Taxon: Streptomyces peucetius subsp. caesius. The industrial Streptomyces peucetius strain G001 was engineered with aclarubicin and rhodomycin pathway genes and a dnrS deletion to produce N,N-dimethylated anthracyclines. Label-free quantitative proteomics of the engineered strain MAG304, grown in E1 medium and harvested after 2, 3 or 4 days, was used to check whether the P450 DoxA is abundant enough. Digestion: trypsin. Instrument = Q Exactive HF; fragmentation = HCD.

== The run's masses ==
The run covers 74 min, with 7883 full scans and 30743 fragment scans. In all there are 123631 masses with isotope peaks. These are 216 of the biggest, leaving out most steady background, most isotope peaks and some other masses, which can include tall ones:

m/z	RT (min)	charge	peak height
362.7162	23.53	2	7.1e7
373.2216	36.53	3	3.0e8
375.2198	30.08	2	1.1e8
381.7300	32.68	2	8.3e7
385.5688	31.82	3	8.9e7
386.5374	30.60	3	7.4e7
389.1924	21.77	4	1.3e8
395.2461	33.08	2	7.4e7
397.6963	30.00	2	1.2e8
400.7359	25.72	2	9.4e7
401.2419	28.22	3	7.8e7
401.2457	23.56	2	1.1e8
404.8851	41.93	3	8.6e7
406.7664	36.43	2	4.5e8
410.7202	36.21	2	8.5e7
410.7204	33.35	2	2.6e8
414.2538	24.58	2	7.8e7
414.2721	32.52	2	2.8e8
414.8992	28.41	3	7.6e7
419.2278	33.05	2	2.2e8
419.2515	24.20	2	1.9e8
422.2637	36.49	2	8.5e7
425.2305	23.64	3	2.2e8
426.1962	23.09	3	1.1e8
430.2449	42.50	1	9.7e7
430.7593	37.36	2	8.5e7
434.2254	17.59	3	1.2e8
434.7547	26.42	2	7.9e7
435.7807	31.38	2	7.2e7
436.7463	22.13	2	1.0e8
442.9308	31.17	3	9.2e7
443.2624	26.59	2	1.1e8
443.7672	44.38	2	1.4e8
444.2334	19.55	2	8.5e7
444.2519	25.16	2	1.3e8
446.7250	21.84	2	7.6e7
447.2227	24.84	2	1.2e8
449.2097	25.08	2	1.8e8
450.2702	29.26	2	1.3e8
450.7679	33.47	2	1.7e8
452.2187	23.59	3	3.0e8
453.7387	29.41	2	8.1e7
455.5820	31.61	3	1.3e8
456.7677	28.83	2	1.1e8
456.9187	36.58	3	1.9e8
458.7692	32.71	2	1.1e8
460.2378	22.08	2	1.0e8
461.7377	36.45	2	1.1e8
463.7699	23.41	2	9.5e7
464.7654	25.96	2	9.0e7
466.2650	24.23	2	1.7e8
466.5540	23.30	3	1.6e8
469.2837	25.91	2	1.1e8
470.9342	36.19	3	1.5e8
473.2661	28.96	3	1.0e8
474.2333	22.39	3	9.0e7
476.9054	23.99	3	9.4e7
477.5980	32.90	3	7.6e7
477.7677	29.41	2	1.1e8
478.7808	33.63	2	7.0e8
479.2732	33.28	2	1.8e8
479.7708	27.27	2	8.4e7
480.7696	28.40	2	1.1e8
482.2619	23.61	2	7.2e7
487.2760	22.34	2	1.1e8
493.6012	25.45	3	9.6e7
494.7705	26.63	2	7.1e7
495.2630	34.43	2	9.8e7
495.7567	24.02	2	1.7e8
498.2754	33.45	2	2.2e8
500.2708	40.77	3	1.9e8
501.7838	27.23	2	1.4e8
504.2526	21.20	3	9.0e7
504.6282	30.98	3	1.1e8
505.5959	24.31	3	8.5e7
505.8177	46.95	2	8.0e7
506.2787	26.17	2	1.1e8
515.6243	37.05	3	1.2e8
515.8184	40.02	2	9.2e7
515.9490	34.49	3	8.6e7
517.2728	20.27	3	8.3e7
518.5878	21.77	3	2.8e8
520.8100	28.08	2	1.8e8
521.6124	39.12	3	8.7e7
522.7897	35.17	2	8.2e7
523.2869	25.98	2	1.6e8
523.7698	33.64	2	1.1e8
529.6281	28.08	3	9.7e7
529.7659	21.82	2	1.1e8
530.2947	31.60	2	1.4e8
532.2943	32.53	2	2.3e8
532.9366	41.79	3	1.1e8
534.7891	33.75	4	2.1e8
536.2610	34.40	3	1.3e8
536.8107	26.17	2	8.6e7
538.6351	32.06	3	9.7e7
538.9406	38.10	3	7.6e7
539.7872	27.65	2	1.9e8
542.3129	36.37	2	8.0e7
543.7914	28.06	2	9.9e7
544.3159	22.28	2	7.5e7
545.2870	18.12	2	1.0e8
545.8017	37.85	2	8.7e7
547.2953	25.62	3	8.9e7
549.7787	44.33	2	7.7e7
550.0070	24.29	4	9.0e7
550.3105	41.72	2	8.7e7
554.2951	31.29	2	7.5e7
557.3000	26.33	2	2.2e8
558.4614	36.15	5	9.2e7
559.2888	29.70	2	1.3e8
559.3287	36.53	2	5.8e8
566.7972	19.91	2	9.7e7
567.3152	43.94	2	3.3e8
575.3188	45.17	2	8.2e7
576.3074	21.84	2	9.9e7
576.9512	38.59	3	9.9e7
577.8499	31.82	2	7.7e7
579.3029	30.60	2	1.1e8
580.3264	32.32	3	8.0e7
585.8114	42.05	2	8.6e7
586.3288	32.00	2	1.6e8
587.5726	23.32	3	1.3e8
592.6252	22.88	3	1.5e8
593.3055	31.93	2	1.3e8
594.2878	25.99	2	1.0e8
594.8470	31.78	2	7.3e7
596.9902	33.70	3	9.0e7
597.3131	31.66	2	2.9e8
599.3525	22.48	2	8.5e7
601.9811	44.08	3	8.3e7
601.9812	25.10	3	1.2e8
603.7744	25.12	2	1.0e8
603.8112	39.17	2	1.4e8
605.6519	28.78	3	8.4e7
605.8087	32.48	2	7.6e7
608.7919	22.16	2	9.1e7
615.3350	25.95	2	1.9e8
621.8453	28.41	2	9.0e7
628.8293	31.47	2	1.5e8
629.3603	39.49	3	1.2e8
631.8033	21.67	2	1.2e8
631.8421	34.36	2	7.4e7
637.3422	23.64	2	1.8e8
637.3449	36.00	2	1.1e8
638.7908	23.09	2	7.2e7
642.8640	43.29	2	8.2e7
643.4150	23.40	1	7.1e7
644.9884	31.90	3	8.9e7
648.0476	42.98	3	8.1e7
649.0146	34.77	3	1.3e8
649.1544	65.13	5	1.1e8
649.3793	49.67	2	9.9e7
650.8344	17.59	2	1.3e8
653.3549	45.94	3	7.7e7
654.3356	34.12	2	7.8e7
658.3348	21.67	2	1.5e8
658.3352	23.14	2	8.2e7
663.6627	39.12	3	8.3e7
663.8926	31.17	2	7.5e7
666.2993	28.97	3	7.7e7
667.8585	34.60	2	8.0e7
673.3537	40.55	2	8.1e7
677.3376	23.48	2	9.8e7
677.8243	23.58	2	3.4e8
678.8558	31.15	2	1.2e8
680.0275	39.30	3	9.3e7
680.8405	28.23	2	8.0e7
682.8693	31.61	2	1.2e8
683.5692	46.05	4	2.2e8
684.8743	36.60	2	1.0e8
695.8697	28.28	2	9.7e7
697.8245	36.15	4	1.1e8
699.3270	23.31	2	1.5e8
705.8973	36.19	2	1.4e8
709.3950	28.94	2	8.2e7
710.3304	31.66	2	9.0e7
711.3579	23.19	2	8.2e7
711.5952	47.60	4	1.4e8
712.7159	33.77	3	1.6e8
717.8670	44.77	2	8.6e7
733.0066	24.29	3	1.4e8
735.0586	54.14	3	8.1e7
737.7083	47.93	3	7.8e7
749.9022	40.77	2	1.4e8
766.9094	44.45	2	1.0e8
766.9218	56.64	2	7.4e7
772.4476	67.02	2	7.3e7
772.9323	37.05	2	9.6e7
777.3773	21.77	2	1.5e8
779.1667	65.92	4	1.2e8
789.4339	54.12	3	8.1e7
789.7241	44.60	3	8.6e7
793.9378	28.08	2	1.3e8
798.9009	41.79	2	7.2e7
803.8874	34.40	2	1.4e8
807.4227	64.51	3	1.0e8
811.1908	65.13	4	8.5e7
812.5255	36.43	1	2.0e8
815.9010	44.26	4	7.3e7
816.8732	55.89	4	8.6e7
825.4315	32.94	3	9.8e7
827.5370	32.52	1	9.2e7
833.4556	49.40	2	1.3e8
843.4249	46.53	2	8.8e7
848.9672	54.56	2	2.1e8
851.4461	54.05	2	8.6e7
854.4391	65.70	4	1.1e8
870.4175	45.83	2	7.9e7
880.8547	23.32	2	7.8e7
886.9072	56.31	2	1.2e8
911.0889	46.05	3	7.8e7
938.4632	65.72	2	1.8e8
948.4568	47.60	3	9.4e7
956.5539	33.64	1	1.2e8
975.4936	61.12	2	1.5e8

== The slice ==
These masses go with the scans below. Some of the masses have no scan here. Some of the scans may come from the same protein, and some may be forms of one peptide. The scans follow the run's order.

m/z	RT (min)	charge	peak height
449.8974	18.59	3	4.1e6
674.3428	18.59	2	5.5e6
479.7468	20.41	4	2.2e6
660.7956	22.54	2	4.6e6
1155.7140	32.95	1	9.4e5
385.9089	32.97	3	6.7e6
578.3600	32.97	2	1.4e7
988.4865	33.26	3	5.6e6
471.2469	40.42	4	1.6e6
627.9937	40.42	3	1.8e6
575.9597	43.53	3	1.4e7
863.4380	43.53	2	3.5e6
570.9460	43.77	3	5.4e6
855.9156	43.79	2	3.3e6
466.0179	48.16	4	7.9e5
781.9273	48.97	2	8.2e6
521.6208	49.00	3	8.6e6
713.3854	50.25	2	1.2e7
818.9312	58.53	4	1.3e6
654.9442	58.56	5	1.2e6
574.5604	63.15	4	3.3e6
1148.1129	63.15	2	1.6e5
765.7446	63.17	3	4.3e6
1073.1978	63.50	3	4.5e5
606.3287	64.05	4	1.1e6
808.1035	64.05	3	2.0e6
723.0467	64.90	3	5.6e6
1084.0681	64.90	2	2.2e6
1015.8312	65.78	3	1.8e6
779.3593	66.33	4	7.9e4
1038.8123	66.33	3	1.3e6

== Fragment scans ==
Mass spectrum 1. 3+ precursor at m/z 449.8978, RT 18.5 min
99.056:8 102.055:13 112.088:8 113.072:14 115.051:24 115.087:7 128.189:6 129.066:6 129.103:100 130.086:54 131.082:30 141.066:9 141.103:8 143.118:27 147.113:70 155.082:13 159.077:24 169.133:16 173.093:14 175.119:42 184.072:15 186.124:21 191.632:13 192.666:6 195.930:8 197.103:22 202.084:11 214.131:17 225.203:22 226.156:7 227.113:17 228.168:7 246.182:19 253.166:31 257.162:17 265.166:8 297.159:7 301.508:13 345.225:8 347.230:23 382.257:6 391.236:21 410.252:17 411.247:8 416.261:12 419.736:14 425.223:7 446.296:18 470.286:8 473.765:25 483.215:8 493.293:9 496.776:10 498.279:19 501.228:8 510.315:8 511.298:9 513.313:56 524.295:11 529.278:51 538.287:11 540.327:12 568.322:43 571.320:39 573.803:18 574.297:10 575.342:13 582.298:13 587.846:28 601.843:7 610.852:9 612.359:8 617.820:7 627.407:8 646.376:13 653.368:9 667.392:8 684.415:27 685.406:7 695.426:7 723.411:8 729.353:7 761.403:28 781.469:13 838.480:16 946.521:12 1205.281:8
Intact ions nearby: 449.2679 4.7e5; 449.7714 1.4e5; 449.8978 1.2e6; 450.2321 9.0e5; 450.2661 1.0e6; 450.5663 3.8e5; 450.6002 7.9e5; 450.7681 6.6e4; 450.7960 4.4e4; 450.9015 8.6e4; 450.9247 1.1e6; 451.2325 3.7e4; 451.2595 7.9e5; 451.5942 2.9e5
Candidate: GGSAEGKDAEVTVK
Confidence in the match: high, 99%
From: Trigger factor (tig, A0ABY6I559)
Annotated peaks:
ion	m/z
y1-H2O	129.103
y1	147.113
y1-NH3	130.086
y10-H2O(2+)	529.278
y7	761.403
y9(2+)	473.765
b2	115.051
y3	347.230
y2	246.182
y4	446.296
y11(2+)	573.803
b3-H2O	184.072
y6	646.376
immonium E	102.055
y5	575.342
y9	946.521
b3	202.084
y10(2+)	538.287
b11(2+)	501.228

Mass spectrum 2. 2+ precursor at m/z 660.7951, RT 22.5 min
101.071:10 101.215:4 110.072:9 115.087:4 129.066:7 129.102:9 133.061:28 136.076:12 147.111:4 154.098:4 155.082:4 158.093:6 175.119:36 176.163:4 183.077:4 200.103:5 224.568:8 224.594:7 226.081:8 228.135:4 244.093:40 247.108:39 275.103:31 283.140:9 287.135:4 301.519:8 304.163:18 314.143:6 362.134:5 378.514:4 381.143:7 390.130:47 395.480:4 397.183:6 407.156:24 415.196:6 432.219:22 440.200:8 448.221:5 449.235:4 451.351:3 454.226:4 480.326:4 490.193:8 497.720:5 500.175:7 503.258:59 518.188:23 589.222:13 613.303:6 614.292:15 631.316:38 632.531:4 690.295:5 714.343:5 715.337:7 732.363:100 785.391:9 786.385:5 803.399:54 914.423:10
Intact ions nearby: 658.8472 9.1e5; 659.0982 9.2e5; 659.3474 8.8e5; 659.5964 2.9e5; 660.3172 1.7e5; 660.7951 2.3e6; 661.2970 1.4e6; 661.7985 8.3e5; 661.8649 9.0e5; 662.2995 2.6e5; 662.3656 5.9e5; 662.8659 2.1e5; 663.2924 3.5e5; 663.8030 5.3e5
Candidate: [-17.0265]-QYDQATQAQER
Confidence in the match: high, 99%
From: Trigger factor (tig, A0ABY6I559)
Annotated peaks:
ion	m/z
y6	732.363
y4	503.258
y7	803.399
b3	390.130
int(DQ)	244.093
a2	247.108
y5	631.316
y1	175.119
b2	275.103
int(YDQ)	407.156
b4	518.188
y3	432.219
y2	304.163
y5-NH3	614.292
b5	589.222
immonium Y	136.076
immonium Q	101.071
y7-H2O	785.391
a4	490.193
y6-NH3	715.337
b4-H2O	500.175
y1-NH3	158.093
y3-NH3	415.196
y5-H2O	613.303
int(QA)	200.103
a3	362.134
y2-NH3	287.135

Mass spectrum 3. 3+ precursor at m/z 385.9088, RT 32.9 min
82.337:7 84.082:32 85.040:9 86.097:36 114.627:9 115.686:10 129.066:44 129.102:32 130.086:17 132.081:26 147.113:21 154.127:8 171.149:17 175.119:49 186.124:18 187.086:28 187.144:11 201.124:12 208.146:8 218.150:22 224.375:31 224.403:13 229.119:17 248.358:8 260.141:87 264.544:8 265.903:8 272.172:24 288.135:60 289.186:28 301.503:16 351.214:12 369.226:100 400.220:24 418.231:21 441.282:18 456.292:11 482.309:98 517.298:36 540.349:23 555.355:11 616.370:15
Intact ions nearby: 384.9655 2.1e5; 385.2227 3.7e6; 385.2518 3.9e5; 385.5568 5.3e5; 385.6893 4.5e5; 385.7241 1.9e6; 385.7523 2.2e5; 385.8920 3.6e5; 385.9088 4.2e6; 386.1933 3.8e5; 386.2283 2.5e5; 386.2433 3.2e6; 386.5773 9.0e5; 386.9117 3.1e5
Candidate: GKALAVVVEAAK
Confidence in the match: high, 99%
From: Trigger factor (tig, A0ABY6I559)
Annotated peaks:
ion	m/z
y5	517.298
immonium L/I	86.097
y1-H2O	129.102
immonium K-NH3	84.082
y3	289.186
y4-H2O	400.220
b6	540.349
y2	218.150
y4	418.231
y1	147.113
b2	186.124
b5	441.282
y1-NH3	130.086
y6	616.370
y2-NH3	201.124

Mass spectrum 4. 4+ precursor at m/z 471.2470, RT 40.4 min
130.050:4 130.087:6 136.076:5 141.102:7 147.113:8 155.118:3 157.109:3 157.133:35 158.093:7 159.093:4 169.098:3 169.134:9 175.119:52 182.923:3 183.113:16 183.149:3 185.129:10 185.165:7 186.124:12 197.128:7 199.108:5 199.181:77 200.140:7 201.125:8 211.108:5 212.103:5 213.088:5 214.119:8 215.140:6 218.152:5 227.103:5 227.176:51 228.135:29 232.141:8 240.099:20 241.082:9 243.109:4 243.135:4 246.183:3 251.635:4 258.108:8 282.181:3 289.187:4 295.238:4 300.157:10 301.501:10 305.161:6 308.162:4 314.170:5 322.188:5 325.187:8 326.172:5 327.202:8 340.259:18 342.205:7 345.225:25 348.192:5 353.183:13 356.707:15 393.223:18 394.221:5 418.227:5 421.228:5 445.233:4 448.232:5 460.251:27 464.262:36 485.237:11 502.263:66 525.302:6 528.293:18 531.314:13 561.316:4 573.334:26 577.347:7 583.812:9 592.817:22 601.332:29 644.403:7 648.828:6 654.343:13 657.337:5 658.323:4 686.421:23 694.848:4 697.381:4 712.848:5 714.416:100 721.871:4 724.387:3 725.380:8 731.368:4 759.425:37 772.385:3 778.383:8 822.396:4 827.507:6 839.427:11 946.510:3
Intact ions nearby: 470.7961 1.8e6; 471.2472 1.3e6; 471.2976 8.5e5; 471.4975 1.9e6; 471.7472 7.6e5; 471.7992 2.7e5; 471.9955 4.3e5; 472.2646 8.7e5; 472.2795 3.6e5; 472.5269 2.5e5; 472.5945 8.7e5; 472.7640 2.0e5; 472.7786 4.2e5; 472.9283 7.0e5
Candidate: LNVNQEELTEHLMRR
Confidence in the match: high, 99%
From: Trigger factor (tig, A0ABY6I559)
Annotated peaks:
ion	m/z
y1	175.119
b2	228.135
y9(2+)	592.817
y8(2+)	528.293
y5(2+)	356.707
y9-H2O(2+)	583.812
y12(2+)	778.383
b3	327.202
a2	200.140
y1-NH3	158.093
y10-NH3(2+)	648.828
y11-NH3(2+)	712.848
b2-NH3	211.108
y5-NH3(2+)	348.192
y10(2+)	657.337
y6(2+)	421.228
y3-NH3	445.233
y1-H2O	157.109

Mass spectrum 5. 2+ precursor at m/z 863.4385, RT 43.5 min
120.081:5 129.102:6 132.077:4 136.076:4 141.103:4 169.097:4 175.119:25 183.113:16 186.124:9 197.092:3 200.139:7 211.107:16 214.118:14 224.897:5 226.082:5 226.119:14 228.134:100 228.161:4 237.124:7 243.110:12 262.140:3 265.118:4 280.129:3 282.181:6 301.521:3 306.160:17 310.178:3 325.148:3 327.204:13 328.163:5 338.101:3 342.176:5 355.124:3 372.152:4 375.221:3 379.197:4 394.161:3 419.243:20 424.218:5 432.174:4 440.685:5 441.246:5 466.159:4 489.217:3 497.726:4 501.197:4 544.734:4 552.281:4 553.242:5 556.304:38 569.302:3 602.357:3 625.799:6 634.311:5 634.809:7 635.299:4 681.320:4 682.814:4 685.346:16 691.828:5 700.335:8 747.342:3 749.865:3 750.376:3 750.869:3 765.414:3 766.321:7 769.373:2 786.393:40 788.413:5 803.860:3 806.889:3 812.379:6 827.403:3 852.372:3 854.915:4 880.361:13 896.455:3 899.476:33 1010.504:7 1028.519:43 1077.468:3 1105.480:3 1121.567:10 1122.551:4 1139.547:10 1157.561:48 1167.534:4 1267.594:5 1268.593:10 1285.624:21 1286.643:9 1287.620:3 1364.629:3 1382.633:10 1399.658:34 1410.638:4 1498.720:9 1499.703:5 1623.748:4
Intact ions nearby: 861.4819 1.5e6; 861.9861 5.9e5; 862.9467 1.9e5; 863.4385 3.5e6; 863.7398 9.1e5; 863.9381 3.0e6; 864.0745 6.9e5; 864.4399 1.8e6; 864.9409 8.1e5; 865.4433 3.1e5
Relative to scan 4, the neutral mass is about 156.10 Da lighter. Shared peaks include scan 4's b2, b3 and y1. Moved by the same mass, divided by the ion's charge: scan 4's y12(2+) to 700.335 (y11(2+) here).
Candidate: LNVNQEELTEHLMR
Confidence in the match: high, 99%
From: Trigger factor (tig, A0ABY6I559)
Annotated peaks:
ion	m/z
b2	228.134
y9	1157.561
y8	1028.519
y6	786.393
y4	556.304
y11	1399.658
y7	899.476
y1	175.119
y10	1285.624
y3	419.243
y2	306.160
b2-NH3	211.107
y5	685.346
int(NV)	214.118
b3	327.204
int(NQ)	243.110
y11-NH3	1382.633
y10-NH3	1268.593
y9-H2O	1139.547
int(NV-CO)	186.124
y12	1498.720
y11(2+)	700.335
y10-H2O(2+) isotope	634.809
a2	200.139
y8-H2O	1010.504
y10-H2O(2+)	634.311
b4	441.246
b4-NH3	424.218
int(NVN)	328.163
int(VNQ)	342.176
y11-NH3(2+)	691.828
prec-NH3(2+)	854.915
int(NQE)	372.152
b5-NH3	552.281
int(NQEE)	501.197
b6-NH3	681.320
b5	569.302
y13(2+)	806.889
y12(2+)	749.865
b3-NH3	310.178
y6-NH3	769.373
Looks chimeric with: RGHNEGDNPQFTNPQMYNLIDK [z=3] - y2 262.140, y3 375.221, y6 765.414, b7 766.321, b8 880.361, y7 896.455, b10 1105.480, y9 1121.567

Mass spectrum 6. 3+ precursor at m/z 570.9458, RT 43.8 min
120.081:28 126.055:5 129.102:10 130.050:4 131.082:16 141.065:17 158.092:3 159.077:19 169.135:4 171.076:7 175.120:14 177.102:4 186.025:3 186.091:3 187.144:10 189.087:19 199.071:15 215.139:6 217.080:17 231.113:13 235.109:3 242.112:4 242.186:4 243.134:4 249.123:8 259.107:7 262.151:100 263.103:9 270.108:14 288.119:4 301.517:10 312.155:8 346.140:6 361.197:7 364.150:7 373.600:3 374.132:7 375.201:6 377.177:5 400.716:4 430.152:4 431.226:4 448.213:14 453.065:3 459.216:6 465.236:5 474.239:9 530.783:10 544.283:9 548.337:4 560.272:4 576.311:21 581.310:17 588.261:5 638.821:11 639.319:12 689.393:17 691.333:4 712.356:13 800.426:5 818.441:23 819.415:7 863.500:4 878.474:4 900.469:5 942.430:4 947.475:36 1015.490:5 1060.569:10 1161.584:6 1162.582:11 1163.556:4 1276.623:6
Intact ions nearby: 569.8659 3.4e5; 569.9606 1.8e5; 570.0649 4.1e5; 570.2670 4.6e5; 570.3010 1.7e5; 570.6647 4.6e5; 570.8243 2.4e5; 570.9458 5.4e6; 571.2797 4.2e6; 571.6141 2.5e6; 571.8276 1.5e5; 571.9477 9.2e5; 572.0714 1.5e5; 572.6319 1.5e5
Candidate: ASEFDTLEELKADSR
Confidence in the match: high, 99%
From: Trigger factor (tig, A0ABY6I559)
Annotated peaks:
ion	m/z
y2	262.151
y8	947.475
immonium F	120.081
y7	818.441
y5	576.311
b2	159.077
int(SE-CO)	189.087
y10(2+)	581.310
int(SE)	217.080
y6	689.393
b2-H2O	141.065
a2	131.082
int(SE-H2O)	199.071
y1	175.120
y4	448.213
b3-H2O	270.108
y12(2+)	712.356
y11(2+) isotope	639.319
y11(2+)	638.821
y9(2+)	530.783
int(TL-CO)	187.144
y9	1060.569
int(FD)	263.103
y8(2+)	474.239
int(SEF)	364.150
int(SEF-H2O)	346.140
y11	1276.623
int(TL)	215.139
y3	377.177
y8-H2O(2+)	465.236
y7-H2O	800.426
int(LK)	242.186
int(LE)	243.134
y7-H2O(2+)	400.716
b3	288.119
y1-NH3	158.092
int(FD-CO)	235.109

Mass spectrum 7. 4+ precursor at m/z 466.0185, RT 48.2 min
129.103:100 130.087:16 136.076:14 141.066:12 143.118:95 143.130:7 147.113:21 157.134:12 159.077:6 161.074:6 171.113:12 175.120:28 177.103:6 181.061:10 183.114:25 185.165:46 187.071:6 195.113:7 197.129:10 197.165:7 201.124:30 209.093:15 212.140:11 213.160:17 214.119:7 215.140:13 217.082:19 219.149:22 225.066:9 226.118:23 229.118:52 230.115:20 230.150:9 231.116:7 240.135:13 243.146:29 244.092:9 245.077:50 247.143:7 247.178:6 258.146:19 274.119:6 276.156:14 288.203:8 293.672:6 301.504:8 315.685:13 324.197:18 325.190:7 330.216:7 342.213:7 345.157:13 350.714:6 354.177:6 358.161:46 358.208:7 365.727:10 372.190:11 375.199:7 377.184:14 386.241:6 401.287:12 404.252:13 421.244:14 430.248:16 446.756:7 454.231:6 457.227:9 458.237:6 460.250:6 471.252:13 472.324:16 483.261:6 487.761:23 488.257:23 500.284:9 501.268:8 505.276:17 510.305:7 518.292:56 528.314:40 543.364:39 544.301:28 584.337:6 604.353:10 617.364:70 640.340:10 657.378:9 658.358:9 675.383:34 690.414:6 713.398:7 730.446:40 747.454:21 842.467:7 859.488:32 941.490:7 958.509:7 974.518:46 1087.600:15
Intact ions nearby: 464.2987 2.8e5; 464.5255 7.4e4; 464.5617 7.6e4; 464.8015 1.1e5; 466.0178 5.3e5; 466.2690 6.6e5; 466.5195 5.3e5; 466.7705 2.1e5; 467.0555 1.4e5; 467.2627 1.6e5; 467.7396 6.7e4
Candidate: GIKTQFVLDELVNKEK
Confidence in the match: high, 99%
From: Trigger factor (tig, A0ABY6I559)
Annotated peaks:
ion	m/z
y1-H2O	129.103
a2	143.118
y5	617.364
y4	518.292
int(LDE)	358.161
y8	974.518
y6	730.446
b5	528.314
b6	675.383
y7	859.488
y9(2+)	544.301
y8(2+)	487.761
y1	147.113
y2-H2O	258.146
int(KTQF)	505.276
y1-NH3	130.087
y7(2+)	430.248
y9	1087.600
y2	276.156
y7-H2O(2+)	421.244
int(TQF)	377.184
y3	404.252
b2	171.113
int(NKE)	372.190
y6(2+)	365.727
b6-H2O	657.378
int(VLDE)	457.227
y4-H2O	500.284
b6-NH3	658.358
y4-NH3	501.268
int(KTQ)	358.208
int(VNK)	342.213
y7-NH3	842.467
b5-H2O	510.305
int(NKE-H2O)	354.177
y3-H2O	386.241

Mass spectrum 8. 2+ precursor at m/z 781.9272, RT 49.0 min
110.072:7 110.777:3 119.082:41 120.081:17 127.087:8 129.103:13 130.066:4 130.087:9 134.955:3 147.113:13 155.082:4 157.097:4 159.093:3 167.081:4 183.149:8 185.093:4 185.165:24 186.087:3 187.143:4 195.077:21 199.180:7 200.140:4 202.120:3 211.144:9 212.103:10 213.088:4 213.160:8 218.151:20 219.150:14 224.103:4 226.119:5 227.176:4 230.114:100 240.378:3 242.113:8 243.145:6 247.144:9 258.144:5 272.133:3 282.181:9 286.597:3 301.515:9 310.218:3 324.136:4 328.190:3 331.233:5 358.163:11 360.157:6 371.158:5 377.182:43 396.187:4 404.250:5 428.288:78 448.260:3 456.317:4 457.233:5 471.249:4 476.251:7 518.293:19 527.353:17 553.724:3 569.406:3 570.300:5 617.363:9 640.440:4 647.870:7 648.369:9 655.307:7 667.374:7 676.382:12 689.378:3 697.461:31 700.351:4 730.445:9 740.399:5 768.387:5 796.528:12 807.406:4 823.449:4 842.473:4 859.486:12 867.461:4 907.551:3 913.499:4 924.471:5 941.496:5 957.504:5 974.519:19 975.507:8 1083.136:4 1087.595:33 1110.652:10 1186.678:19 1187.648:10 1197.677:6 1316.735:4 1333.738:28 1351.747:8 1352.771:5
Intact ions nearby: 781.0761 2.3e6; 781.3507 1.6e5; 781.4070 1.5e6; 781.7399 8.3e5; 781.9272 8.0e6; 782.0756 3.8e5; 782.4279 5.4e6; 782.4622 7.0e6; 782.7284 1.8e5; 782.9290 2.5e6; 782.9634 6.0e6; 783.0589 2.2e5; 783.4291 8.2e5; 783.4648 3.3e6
Against scan 7, this peptide measures about 298.21 Da lighter. The peaks in common include that scan's y1, y3, y4, y5, y6, y7, y8 and y9. Moved by the same mass: that scan's b5 to 230.114 (b2 here), b6 to 377.182 (b3 here).
Candidate: TQFVLDELVNKEK
Confidence in the match: high, 99%
From: Trigger factor (tig, A0ABY6I559)
Annotated peaks:
ion	m/z
b2	230.114
b3	377.182
y9	1087.595
y11	1333.738
y8	974.519
y4	518.293
y10	1186.678
immonium F	120.081
y1-H2O	129.103
y1	147.113
y7	859.486
int(LDE)	358.163
b2-H2O	212.103
y5	617.363
y1-NH3	130.087
y6	730.445
b4	476.251
y11(2+)	667.374
b3-NH3	360.157
y2-H2O	258.144
int(VLDE)	457.233
y3	404.250
int(LDEL)	471.249
b2-NH3	213.088
a2	202.120
Looks chimeric with: LVGPSGEQVGIVPLAK [z=2] - b2 213.160, y2 218.151, y3 331.233, y4 428.288, y5 527.353, y6 640.440, y7 697.461, b8 768.387, y8 796.528, b9 867.461, y11 1110.652, y12 1197.677

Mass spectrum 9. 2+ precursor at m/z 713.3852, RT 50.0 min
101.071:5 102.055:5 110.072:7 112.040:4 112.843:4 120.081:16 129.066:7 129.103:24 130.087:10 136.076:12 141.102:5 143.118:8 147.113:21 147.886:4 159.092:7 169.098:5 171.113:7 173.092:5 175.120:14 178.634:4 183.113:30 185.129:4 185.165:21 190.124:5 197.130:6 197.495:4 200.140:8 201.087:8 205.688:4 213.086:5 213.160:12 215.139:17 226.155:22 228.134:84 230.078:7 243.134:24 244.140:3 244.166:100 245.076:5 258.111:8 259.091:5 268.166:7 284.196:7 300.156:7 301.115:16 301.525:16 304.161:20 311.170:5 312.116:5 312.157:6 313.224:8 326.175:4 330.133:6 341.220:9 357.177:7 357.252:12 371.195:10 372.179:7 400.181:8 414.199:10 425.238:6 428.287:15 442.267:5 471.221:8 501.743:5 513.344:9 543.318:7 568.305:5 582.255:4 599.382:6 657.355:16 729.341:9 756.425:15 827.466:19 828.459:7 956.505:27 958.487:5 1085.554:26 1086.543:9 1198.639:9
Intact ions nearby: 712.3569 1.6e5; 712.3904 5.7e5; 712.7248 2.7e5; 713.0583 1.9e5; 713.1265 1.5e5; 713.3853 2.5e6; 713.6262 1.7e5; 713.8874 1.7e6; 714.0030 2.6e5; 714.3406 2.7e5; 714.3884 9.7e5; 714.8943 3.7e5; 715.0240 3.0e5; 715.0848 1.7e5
Candidate: GAVLEEAVNDALPK
Confidence in the match: high, 99%
From: Trigger factor (tig, A0ABY6I559)
Annotated peaks:
ion	m/z
y2	244.166
b3	228.134
y9	956.505
y10	1085.554
y1-H2O	129.103
int(LE)	243.134
y2-H2O	226.155
int(VL-CO)	185.165
y1	147.113
y8	827.466
int(LE-CO)	215.139
y6	657.355
int(NDA)	301.115
y4	428.287
y7	756.425
int(VL)	213.160
y3	357.252
y1-NH3	130.087
int(EAVN)	414.199
y11	1198.639
b4	341.220
int(AV-CO)	143.118
a4	313.224
a3	200.140
int(AVND)	400.181
int(EA)	201.087
int(AV)	171.113
int(ND)	230.078
int(LEE)	372.179
int(EAV)	300.156
y5	543.318
b2	129.066
int(AVL)	284.196
int(EEA)	330.133
int(EE)	259.091
int(EA-CO)	173.092
a2	101.071
immonium E	102.055
int(AL)	185.129

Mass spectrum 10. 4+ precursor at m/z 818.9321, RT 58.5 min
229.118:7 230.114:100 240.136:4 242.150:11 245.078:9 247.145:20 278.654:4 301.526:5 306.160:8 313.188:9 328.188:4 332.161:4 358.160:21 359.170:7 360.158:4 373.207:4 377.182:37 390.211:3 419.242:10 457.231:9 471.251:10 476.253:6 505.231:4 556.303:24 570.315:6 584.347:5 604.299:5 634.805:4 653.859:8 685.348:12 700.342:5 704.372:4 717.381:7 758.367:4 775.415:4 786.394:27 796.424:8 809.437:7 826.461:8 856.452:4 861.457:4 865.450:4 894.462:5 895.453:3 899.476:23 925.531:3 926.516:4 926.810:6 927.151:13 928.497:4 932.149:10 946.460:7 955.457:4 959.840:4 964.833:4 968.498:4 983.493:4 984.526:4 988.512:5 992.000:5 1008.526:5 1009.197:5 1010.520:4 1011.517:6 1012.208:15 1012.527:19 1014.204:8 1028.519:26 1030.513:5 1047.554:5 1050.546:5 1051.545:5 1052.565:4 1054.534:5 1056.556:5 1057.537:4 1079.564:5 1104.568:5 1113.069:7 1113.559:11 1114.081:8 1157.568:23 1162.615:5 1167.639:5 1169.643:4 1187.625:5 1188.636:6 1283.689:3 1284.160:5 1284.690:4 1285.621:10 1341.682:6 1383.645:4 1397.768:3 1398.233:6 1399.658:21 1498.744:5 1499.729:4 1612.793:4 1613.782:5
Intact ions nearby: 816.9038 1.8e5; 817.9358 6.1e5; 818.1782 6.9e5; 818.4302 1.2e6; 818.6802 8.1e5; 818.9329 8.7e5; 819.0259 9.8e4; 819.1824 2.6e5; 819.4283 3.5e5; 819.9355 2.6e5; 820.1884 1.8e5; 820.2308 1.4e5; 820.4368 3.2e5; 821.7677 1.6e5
Candidate: TQFVLDELVNKEKLNVNQEELTEHLMR selected as M+3
Confidence in the match: fairly high, 90%
Alternative assignments: TQFVLDELVN[+0.9840]KEKLNVNQEELTEHLMR selected as M+2 (very low, 5%)
The extra dalton could be deamidation or an isotope peak.
From: Trigger factor (tig, A0ABY6I559)
Annotated peaks, assuming the first:
ion	m/z
b2	230.114
b3	377.182
y6	786.394
y8	1028.519
y4	556.303
y9	1157.568
y7	899.476
int(LDE)	358.160
y11	1399.658
int(FV)	247.145
y8-H2O 2nd isotope	1012.527
y5	685.348
y10	1285.621
y3	419.242
y23(3+)	932.149
int(DE)	245.078
int(VLDE)	457.231
y2	306.160
y25(3+)	1014.204
b3-H2O	359.170
y5(3+)	229.118
y18(2+)	1113.069
b4	476.253
y8-H2O isotope	1011.517
y11(2+)	700.342
y16(2+)	992.000
y22(3+)	894.462
b22-H2O(2+)	1284.160
y19(2+)	1162.615
y18-NH3(2+)	1104.568
y12	1498.744
y17-NH3(2+)	1047.554
y13	1612.793
b3-NH3	360.158
y16-NH3(2+)	983.493
int(VLD)	328.188
y19(3+)	775.415
b17-NH3(2+)	984.526
y8-H2O	1010.520
y4(2+)	278.654
y10-NH3(2+)	634.805
b6	704.372
y21(2+)	1283.689

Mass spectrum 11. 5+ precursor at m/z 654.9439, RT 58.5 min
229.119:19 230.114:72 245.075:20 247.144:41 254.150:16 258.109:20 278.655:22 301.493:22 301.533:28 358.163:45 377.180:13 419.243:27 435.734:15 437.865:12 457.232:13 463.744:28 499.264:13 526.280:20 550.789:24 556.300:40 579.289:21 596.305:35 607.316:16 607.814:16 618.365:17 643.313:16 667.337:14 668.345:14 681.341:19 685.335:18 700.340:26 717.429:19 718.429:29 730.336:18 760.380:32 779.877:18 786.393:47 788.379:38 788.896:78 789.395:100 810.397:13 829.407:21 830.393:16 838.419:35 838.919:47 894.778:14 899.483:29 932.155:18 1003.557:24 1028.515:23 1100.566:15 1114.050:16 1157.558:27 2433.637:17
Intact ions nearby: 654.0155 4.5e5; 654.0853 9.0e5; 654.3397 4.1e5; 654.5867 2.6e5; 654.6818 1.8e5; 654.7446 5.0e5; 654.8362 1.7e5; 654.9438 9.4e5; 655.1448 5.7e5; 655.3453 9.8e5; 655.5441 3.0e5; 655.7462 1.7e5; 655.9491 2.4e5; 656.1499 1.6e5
Candidate: TQFVLDELVNKEKLNVNQEELTEHLMR selected as M+1
Confidence in the match: medium, 75%
Alternative assignments: TQFVLDELVNKEKLN[+0.9840]VNQEELTEHLMR (very low, 5%); TQFVLDELVN[+0.9840]KEKLNVNQEELTEHLMR (very low, 5%)
The extra dalton could be deamidation or an isotope peak.
From: Trigger factor (tig, A0ABY6I559)
Annotated peaks, assuming the first:
ion	m/z
b2	230.114
y6	786.393
int(LDE)	358.163
y4	556.300
y7	899.483
y3	419.243
y9	1157.558
y11(2+)	700.340
y8	1028.515
y4(2+)	278.655
y9(2+)	579.289
y5(3+)	229.119
y5	685.335
y23(3+)	932.155
y10(2+)	643.313
y5-H2O isotope	668.345
y5-H2O	667.337
int(VLDE)	457.232
b3	377.180

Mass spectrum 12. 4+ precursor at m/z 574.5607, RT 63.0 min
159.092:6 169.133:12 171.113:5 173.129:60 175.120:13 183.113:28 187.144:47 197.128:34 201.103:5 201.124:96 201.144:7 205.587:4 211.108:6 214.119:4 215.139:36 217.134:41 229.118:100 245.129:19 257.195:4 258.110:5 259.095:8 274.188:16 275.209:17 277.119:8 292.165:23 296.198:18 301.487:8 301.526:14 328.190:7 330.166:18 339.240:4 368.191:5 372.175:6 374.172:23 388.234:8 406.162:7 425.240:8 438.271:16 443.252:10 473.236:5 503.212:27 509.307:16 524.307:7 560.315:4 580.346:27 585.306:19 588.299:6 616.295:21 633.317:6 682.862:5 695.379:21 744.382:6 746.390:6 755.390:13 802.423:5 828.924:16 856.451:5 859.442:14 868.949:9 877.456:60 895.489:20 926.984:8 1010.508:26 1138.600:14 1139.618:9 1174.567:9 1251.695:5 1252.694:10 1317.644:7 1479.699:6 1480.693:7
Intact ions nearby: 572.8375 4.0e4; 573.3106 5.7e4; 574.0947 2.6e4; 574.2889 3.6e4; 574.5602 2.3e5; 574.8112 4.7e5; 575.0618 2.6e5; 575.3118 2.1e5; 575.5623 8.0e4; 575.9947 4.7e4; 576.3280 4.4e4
Candidate: LTVEVPFEELKDSLDAAYKK
Confidence in the match: high, 99%
From: Trigger factor (tig, A0ABY6I559)
Annotated peaks:
ion	m/z
y15(2+)	877.456
a2	187.144
b2	215.139
b2-H2O	197.128
int(PFEE)	503.212
y5	580.346
y9	1010.508
int(PFE)	374.172
int(PFEEL)	616.295
y6	695.379
y8	895.489
y15(3+)	585.306
b3-H2O	296.198
int(TVE)	330.166
y2	275.209
y14(2+)	828.924
y3	438.271
y4	509.307
y10	1138.600
y13(2+)	755.390
b4	443.252
y15-NH3(2+)	868.949
b10-H2O	1139.618
b4-H2O	425.240
y16(2+)	926.984
int(FEE)	406.162
b5-H2O	524.307
b13(2+)	744.382
y13-H2O(2+)	746.390
int(EEL)	372.175
y11	1251.695
int(DAA)	258.110
int(EVPF)	473.236
y2-H2O	257.195

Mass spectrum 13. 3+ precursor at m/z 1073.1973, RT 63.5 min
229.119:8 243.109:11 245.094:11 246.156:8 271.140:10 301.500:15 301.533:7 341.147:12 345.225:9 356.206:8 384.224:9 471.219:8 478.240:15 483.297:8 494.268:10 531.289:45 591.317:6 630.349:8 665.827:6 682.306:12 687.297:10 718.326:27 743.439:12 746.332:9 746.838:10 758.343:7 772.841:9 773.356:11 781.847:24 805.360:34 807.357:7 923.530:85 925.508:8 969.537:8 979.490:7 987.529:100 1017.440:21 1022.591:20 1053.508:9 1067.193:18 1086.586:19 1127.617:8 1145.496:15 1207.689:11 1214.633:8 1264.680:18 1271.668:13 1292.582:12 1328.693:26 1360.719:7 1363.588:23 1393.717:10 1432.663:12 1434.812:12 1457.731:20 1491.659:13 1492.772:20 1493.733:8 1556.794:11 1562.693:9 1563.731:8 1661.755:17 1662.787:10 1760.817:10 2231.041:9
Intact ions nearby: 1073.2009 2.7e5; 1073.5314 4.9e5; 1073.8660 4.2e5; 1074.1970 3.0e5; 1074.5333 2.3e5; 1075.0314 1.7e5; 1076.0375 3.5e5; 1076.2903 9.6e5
Candidate: RAQSSGMSPDQFAQAVVEGGQVPM[+15.9949]LVGEVAR
Confidence in the match: high, 99%
From: Trigger factor (tig, A0ABY6I559)
Annotated peaks:
ion	m/z
y9	987.529
y9-CH4SO	923.530
y5	531.289
b8	805.360
b7	718.326
y13	1328.693
b15(2+)	781.847
b13	1363.588
b10	1017.440
y14	1457.731
y10-CH4SO	1022.591
y10	1086.586
prec-H2O(3+)	1067.193
b16	1661.755
b11	1145.496
b14	1491.659
y12	1271.668
int(PDQ)	341.147
b13(2+)	682.306
b12	1292.582
y7	743.439
int(PM[+15.9949])	245.094
b15-NH3(2+)	773.356
int(GGQ)	243.109
y15	1556.794
b17	1760.817
y9(2+)	494.268
int(AQA)	271.140
b14(2+) isotope	746.838
y3	345.225
b15-H2O(2+)	772.841
b14(2+)	746.332
b22	2231.041
b15	1562.693
int(VE)	229.119
y9-H2O	969.537
y11	1214.633
y2	246.156
y6	630.349
b3	356.206

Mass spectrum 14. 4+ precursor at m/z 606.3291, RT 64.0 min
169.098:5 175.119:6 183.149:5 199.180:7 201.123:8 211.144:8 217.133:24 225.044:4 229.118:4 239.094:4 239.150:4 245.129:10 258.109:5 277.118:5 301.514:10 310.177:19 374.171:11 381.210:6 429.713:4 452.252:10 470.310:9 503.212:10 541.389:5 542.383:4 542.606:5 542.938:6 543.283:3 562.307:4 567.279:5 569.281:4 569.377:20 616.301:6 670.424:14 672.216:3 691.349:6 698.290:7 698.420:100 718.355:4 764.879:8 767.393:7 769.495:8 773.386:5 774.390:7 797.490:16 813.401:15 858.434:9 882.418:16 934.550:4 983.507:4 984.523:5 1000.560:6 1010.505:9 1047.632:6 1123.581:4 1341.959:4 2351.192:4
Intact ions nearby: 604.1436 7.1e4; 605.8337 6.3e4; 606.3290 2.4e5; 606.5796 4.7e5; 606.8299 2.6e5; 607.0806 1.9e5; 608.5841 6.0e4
Candidate: VRLTVEVPFEELKDSLDAAYK
Confidence in the match: high, 99%
From: Trigger factor (tig, A0ABY6I559)
Annotated peaks:
ion	m/z
b6	698.420
int(PF-CO)	217.133
b5	569.377
y2	310.177
b7	797.490
y8	882.418
y14(2+)	813.401
a6	670.424
int(PFE)	374.171
int(PFEE)	503.212
int(PF)	245.129
y4	452.252
y9	1010.505
b4	470.310
int(TV)	201.123
a7	769.495
y13(2+)	764.879
y7	767.393
y3	381.210
y12(2+)	691.349
int(PFEEL)	616.301
y14(3+) isotope	542.938
int(DAA)	258.109
int(FE)	277.118
y5	567.279
y14(3+)	542.606
b2-NH3	239.150
int(VE)	229.118
y10	1123.581
y10(2+)	562.307

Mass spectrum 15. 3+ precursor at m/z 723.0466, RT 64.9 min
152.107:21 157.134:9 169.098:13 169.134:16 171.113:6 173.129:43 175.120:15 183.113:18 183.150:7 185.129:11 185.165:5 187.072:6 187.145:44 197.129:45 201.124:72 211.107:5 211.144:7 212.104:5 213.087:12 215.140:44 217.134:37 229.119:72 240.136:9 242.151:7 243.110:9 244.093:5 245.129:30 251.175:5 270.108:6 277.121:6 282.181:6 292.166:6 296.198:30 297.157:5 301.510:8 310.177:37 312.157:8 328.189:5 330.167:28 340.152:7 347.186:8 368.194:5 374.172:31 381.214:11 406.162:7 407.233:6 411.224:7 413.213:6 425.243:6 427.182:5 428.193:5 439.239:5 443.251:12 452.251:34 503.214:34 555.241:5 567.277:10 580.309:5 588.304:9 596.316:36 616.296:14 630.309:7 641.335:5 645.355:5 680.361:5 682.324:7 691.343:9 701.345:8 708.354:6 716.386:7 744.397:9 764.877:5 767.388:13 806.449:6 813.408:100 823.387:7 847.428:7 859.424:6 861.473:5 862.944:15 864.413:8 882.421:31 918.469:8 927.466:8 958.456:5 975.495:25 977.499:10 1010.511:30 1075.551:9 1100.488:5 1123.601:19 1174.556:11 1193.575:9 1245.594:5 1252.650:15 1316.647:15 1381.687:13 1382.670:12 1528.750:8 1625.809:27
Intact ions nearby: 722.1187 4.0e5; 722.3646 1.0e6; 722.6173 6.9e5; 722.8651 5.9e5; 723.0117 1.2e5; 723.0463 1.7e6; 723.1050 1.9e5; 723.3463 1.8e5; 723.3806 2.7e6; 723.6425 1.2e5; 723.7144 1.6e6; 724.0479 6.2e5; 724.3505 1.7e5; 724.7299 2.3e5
Against scan 12, the neutral mass is about 128.10 Da lighter. The peaks in common include that scan's b2 and b4. Moved by the same mass: scan 12's y3 to 310.177 (y2 here), y4 to 381.214 (y3 here), y5 to 452.251 (y4 here), y6 to 567.277 (y5 here), y8 to 767.388 (y7 here).
Candidate: LTVEVPFEELKDSLDAAYK
Confidence in the match: high, 99%
From: Trigger factor (tig, A0ABY6I559)
Annotated peaks:
ion	m/z
y14(2+)	813.408
b2-H2O	197.129
b2	215.140
a2	187.145
y2	310.177
y4	452.251
int(PFEE)	503.214
int(PFE)	374.172
y8	882.421
y9	1010.511
b3-H2O	296.198
int(TVE)	330.167
y14	1625.809
y10	1123.601
y11	1252.650
y15(2+)	862.944
int(PFEEL)	616.296
y12	1381.687
y7	767.388
b4	443.251
y3	381.214
y5	567.277
y12(2+)	691.343
int(PFEELK)	744.397
y8-H2O	864.413
y16-H2O(2+)	918.469
int(TVE-H2O)	312.157
y16(2+)	927.466
y13	1528.750
int(FEE)	406.162
b4-H2O	425.243
y2-H2O	292.166
int(VEV)	328.189
y6	680.361
y13(2+)	764.877

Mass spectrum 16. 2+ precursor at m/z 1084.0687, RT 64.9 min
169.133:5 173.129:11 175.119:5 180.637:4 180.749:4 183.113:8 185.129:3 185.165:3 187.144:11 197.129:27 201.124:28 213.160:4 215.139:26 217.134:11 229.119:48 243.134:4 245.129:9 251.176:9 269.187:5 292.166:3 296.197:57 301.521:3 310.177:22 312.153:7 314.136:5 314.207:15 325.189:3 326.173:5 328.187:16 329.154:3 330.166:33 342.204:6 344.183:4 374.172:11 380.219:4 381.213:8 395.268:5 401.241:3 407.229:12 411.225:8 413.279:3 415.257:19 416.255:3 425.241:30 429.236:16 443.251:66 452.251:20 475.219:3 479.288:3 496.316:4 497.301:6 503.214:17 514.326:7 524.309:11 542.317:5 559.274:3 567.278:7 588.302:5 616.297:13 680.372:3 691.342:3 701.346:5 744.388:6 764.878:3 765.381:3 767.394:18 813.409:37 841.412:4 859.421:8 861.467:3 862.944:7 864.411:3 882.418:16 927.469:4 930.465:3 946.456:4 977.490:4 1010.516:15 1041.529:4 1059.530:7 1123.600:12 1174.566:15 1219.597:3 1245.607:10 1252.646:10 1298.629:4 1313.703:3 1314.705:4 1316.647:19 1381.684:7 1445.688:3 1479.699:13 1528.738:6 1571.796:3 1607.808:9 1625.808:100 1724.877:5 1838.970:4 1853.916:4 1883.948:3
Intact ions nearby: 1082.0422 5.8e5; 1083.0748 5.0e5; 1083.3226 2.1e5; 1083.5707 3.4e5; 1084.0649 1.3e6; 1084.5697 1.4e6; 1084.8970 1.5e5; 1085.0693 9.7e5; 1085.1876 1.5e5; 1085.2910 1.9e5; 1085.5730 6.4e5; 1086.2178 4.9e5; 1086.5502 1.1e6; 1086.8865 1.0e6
The same neutral mass as scan 15, in a different charge state and at about the same time. Recurring here: that scan's y11, y12, y12(2+), y13(2+), y14, y14(2+), y15(2+) and y16(2+).
Candidate: LTVEVPFEELKDSLDAAYK
Confidence in the match: high, 99%
From: Trigger factor (tig, A0ABY6I559)
Annotated peaks:
ion	m/z
y14	1625.808
b4	443.251
b3-H2O	296.197
int(VE)	229.119
y14(2+)	813.409
int(TVE)	330.166
b4-H2O	425.241
int(TV)	201.124
b2-H2O	197.129
b2	215.139
y2	310.177
y4	452.251
a4	415.257
y7	767.394
int(PFEE)	503.214
y8	882.418
int(TVEV)	429.236
int(VEV)	328.187
b3	314.207
y9	1010.516
int(PFEEL)	616.297
y10	1123.600
a2	187.144
int(PFE)	374.172
b5-H2O	524.309
int(PF-CO)	217.134
int(TV-CO)	173.129
y11	1252.646
int(PF)	245.129
y14-H2O	1607.808
y3	381.213
int(TV-H2O)	183.113
a5	514.326
y15(2+)	862.944
int(TVE-H2O)	312.153
y12	1381.684
y5	567.278
b13(2+)	744.388
b5	542.317
int(EVP)	326.173
y15	1724.877
y16(2+)	927.469
y16	1853.916
int(EL)	243.134
y12(2+)	691.342
y2-H2O	292.166
y13(2+) isotope	765.381
y13(2+)	764.878
y8-H2O	864.411

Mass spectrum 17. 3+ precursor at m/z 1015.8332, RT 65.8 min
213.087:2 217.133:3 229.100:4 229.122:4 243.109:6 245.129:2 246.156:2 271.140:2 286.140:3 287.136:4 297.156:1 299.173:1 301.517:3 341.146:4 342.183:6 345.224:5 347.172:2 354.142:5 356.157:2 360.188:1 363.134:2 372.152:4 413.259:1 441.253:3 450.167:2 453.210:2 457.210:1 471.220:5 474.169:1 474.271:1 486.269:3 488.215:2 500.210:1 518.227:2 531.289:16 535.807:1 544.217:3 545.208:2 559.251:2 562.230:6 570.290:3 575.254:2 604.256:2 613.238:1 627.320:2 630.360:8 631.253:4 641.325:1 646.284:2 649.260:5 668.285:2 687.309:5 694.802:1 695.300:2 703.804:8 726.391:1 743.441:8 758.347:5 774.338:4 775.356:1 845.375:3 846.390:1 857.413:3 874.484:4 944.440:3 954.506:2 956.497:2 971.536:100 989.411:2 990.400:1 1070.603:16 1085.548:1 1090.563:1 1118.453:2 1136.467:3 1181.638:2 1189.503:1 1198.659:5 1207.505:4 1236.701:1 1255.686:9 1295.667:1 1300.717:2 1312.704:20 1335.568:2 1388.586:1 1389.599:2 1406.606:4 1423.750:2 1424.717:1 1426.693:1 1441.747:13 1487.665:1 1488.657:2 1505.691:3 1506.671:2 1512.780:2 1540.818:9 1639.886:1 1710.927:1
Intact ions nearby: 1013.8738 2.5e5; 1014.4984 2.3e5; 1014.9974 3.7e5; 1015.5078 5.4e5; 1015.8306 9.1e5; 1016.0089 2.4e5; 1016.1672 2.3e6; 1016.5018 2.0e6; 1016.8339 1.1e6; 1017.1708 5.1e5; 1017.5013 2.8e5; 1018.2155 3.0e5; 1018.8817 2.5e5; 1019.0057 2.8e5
Relative to scan 13, this peptide measures about 172.09 Da lighter. The peaks in common include scan 13's y2, y3, y5, y6 and y7.
Candidate: AQSSGMSPDQFAQAVVEGGQVPMLVGEVAR
Confidence in the match: high, 99%
From: Trigger factor (tig, A0ABY6I559)
Annotated peaks:
ion	m/z
y9	971.536
y13	1312.704
y5	531.289
y10	1070.603
y14	1441.747
y15	1540.818
y12	1255.686
y6	630.360
y7	743.441
b6	562.230
int(PML)	342.183
int(GGQ)	243.109
b7	649.260
int(PDQFAQ)	687.309
y11	1198.659
y3	345.224
y8	874.484
b12	1207.505
y4-NH3(2+)	229.122
int(PM)	229.100
b3	287.136
b14	1406.606
b7-H2O	631.253
int(PDQ)	341.146
int(EGGQ)	372.152
y9(2+)	486.269
b11	1136.467
int(VEG)	286.140
b6-H2O	544.217
int(VPML)	441.253
int(PDQFA)	559.251
b10	989.411
y2	246.156
int(AQA)	271.140
y9-NH3	954.506
int(PDQF)	488.215
int(PD)	213.087
int(PMLVGE)	627.320
y11-NH3	1181.638
b13	1335.568
b4-H2O	356.157
b6-NH3	545.208
b14-H2O isotope	1389.599
b11-H2O	1118.453
b15-NH3	1488.657
int(SSGM)	363.134
int(QFA)	347.172
y14-H2O	1423.750
y16	1639.886
y13-NH3	1295.667
y14-NH3	1424.717
int(QAV)	299.173
y4	474.271
y10(2+)	535.807
y17	1710.927
b12-H2O	1189.503
b14-H2O	1388.586
b15-H2O	1487.665

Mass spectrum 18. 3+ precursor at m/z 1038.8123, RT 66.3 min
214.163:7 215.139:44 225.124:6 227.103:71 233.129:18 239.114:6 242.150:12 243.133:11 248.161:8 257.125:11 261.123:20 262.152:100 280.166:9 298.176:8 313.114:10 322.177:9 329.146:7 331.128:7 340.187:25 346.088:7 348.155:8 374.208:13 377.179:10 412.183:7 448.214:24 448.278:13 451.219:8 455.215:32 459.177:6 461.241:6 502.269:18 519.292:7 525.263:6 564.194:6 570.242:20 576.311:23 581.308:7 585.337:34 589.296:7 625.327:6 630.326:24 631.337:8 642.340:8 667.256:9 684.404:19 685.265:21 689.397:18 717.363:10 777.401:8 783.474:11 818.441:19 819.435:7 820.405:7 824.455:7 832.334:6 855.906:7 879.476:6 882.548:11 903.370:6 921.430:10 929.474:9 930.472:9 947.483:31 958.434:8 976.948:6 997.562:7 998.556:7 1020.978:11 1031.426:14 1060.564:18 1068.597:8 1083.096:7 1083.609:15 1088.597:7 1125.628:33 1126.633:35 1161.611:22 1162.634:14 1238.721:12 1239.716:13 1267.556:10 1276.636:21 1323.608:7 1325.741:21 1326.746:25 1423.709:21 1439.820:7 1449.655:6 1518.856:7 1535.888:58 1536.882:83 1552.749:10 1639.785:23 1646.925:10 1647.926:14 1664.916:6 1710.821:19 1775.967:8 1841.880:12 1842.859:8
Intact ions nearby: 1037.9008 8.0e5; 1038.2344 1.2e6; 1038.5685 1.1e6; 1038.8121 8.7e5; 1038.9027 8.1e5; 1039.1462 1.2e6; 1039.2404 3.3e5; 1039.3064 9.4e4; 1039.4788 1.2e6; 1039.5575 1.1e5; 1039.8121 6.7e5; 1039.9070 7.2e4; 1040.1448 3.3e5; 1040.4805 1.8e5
Relative to scan 6, the neutral mass is about 1403.60 Da heavier. Recurring here: that scan's y4, y5, y6, y7, y8, y9, y10(2+) and y11.
Candidate: ELPELDDDFAQMASEFDTLEELKADSR
Confidence in the match: high, 99%
From: Trigger factor (tig, A0ABY6I559)
Annotated peaks:
ion	m/z
y2	262.152
a2	215.139
int(PELD)	455.215
y8	947.483
b3	340.187
y4	448.214
y14	1639.785
y5	576.311
y10	1161.611
y12	1423.709
int(PELDDD)	685.265
y11	1276.636
int(PELDD)	570.242
y7	818.441
y15	1710.821
y6	689.397
y9	1060.564
y16	1841.880
b2	243.133
y18(2+)	1020.978
y3	377.179
y13	1552.749
y16(2+)	921.430
y8-H2O isotope	930.472
y8-H2O	929.474
b3-H2O	322.177
b4-H2O	451.219
int(DDD)	346.088
y15(2+)	855.906
y23(2+)	1323.608
y10(2+)	581.308
y14(2+)	820.405
b2-H2O	225.124
y17-NH3(2+)	976.948
Looks chimeric with: LVVDNTFASPYLQQPISLGADVVVHSLTK [z=3] - y2 248.161, y4 448.278, y5 585.337, y6 684.404, y7 783.474, y9 997.562, y11 1125.628, y13 1325.741, y15 1535.888

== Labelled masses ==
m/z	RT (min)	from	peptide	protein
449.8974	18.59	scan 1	GGSAEGKDAEVTVK	tig
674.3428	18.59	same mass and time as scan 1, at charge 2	GGSAEGKDAEVTVK	tig
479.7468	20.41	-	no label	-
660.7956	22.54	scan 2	[-17.0265]-QYDQATQAQER	tig
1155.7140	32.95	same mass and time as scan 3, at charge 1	GKALAVVVEAAK	tig
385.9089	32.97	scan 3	GKALAVVVEAAK	tig
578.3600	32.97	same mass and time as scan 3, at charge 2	GKALAVVVEAAK	tig
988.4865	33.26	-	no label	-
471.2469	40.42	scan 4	LNVNQEELTEHLMRR	tig
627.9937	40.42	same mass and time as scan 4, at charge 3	LNVNQEELTEHLMRR	tig
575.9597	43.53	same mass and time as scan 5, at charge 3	LNVNQEELTEHLMR	tig
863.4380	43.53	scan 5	LNVNQEELTEHLMR	tig
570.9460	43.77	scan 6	ASEFDTLEELKADSR	tig
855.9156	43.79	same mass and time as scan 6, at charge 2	ASEFDTLEELKADSR	tig
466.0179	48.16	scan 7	GIKTQFVLDELVNKEK	tig
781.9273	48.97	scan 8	TQFVLDELVNKEK	tig
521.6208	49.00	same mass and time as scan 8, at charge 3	TQFVLDELVNKEK	tig
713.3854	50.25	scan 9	GAVLEEAVNDALPK	tig
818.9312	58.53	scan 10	TQFVLDELVNKEKLNVNQEELTEHLMR selected as M+3	tig
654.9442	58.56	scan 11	TQFVLDELVNKEKLNVNQEELTEHLMR selected as M+1 (uncertain)	tig
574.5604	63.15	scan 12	LTVEVPFEELKDSLDAAYKK	tig
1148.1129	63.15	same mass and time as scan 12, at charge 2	LTVEVPFEELKDSLDAAYKK	tig
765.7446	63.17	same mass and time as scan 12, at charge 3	LTVEVPFEELKDSLDAAYKK	tig
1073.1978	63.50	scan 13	RAQSSGMSPDQFAQAVVEGGQVPM[+15.9949]LVGEVAR	tig
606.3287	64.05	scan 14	VRLTVEVPFEELKDSLDAAYK	tig
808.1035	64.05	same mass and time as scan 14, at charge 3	VRLTVEVPFEELKDSLDAAYK	tig
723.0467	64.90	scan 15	LTVEVPFEELKDSLDAAYK	tig
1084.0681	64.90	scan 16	LTVEVPFEELKDSLDAAYK	tig
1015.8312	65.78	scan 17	AQSSGMSPDQFAQAVVEGGQVPMLVGEVAR	tig
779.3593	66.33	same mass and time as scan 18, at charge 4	ELPELDDDFAQMASEFDTLEELKADSR	tig
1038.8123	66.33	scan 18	ELPELDDDFAQMASEFDTLEELKADSR	tig

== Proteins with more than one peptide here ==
- Scans 1, 2, 3, 4, 5, 6, 7, 8, 9, 10, 11, 12, 13, 14, 15, 16, 17 and 18: 16 peptides of Trigger factor (tig, A0ABY6I559). These scans cover residues 13-34, 61-74, 220-233, 241-267, 275-285 and 351-423 of its 462 residues.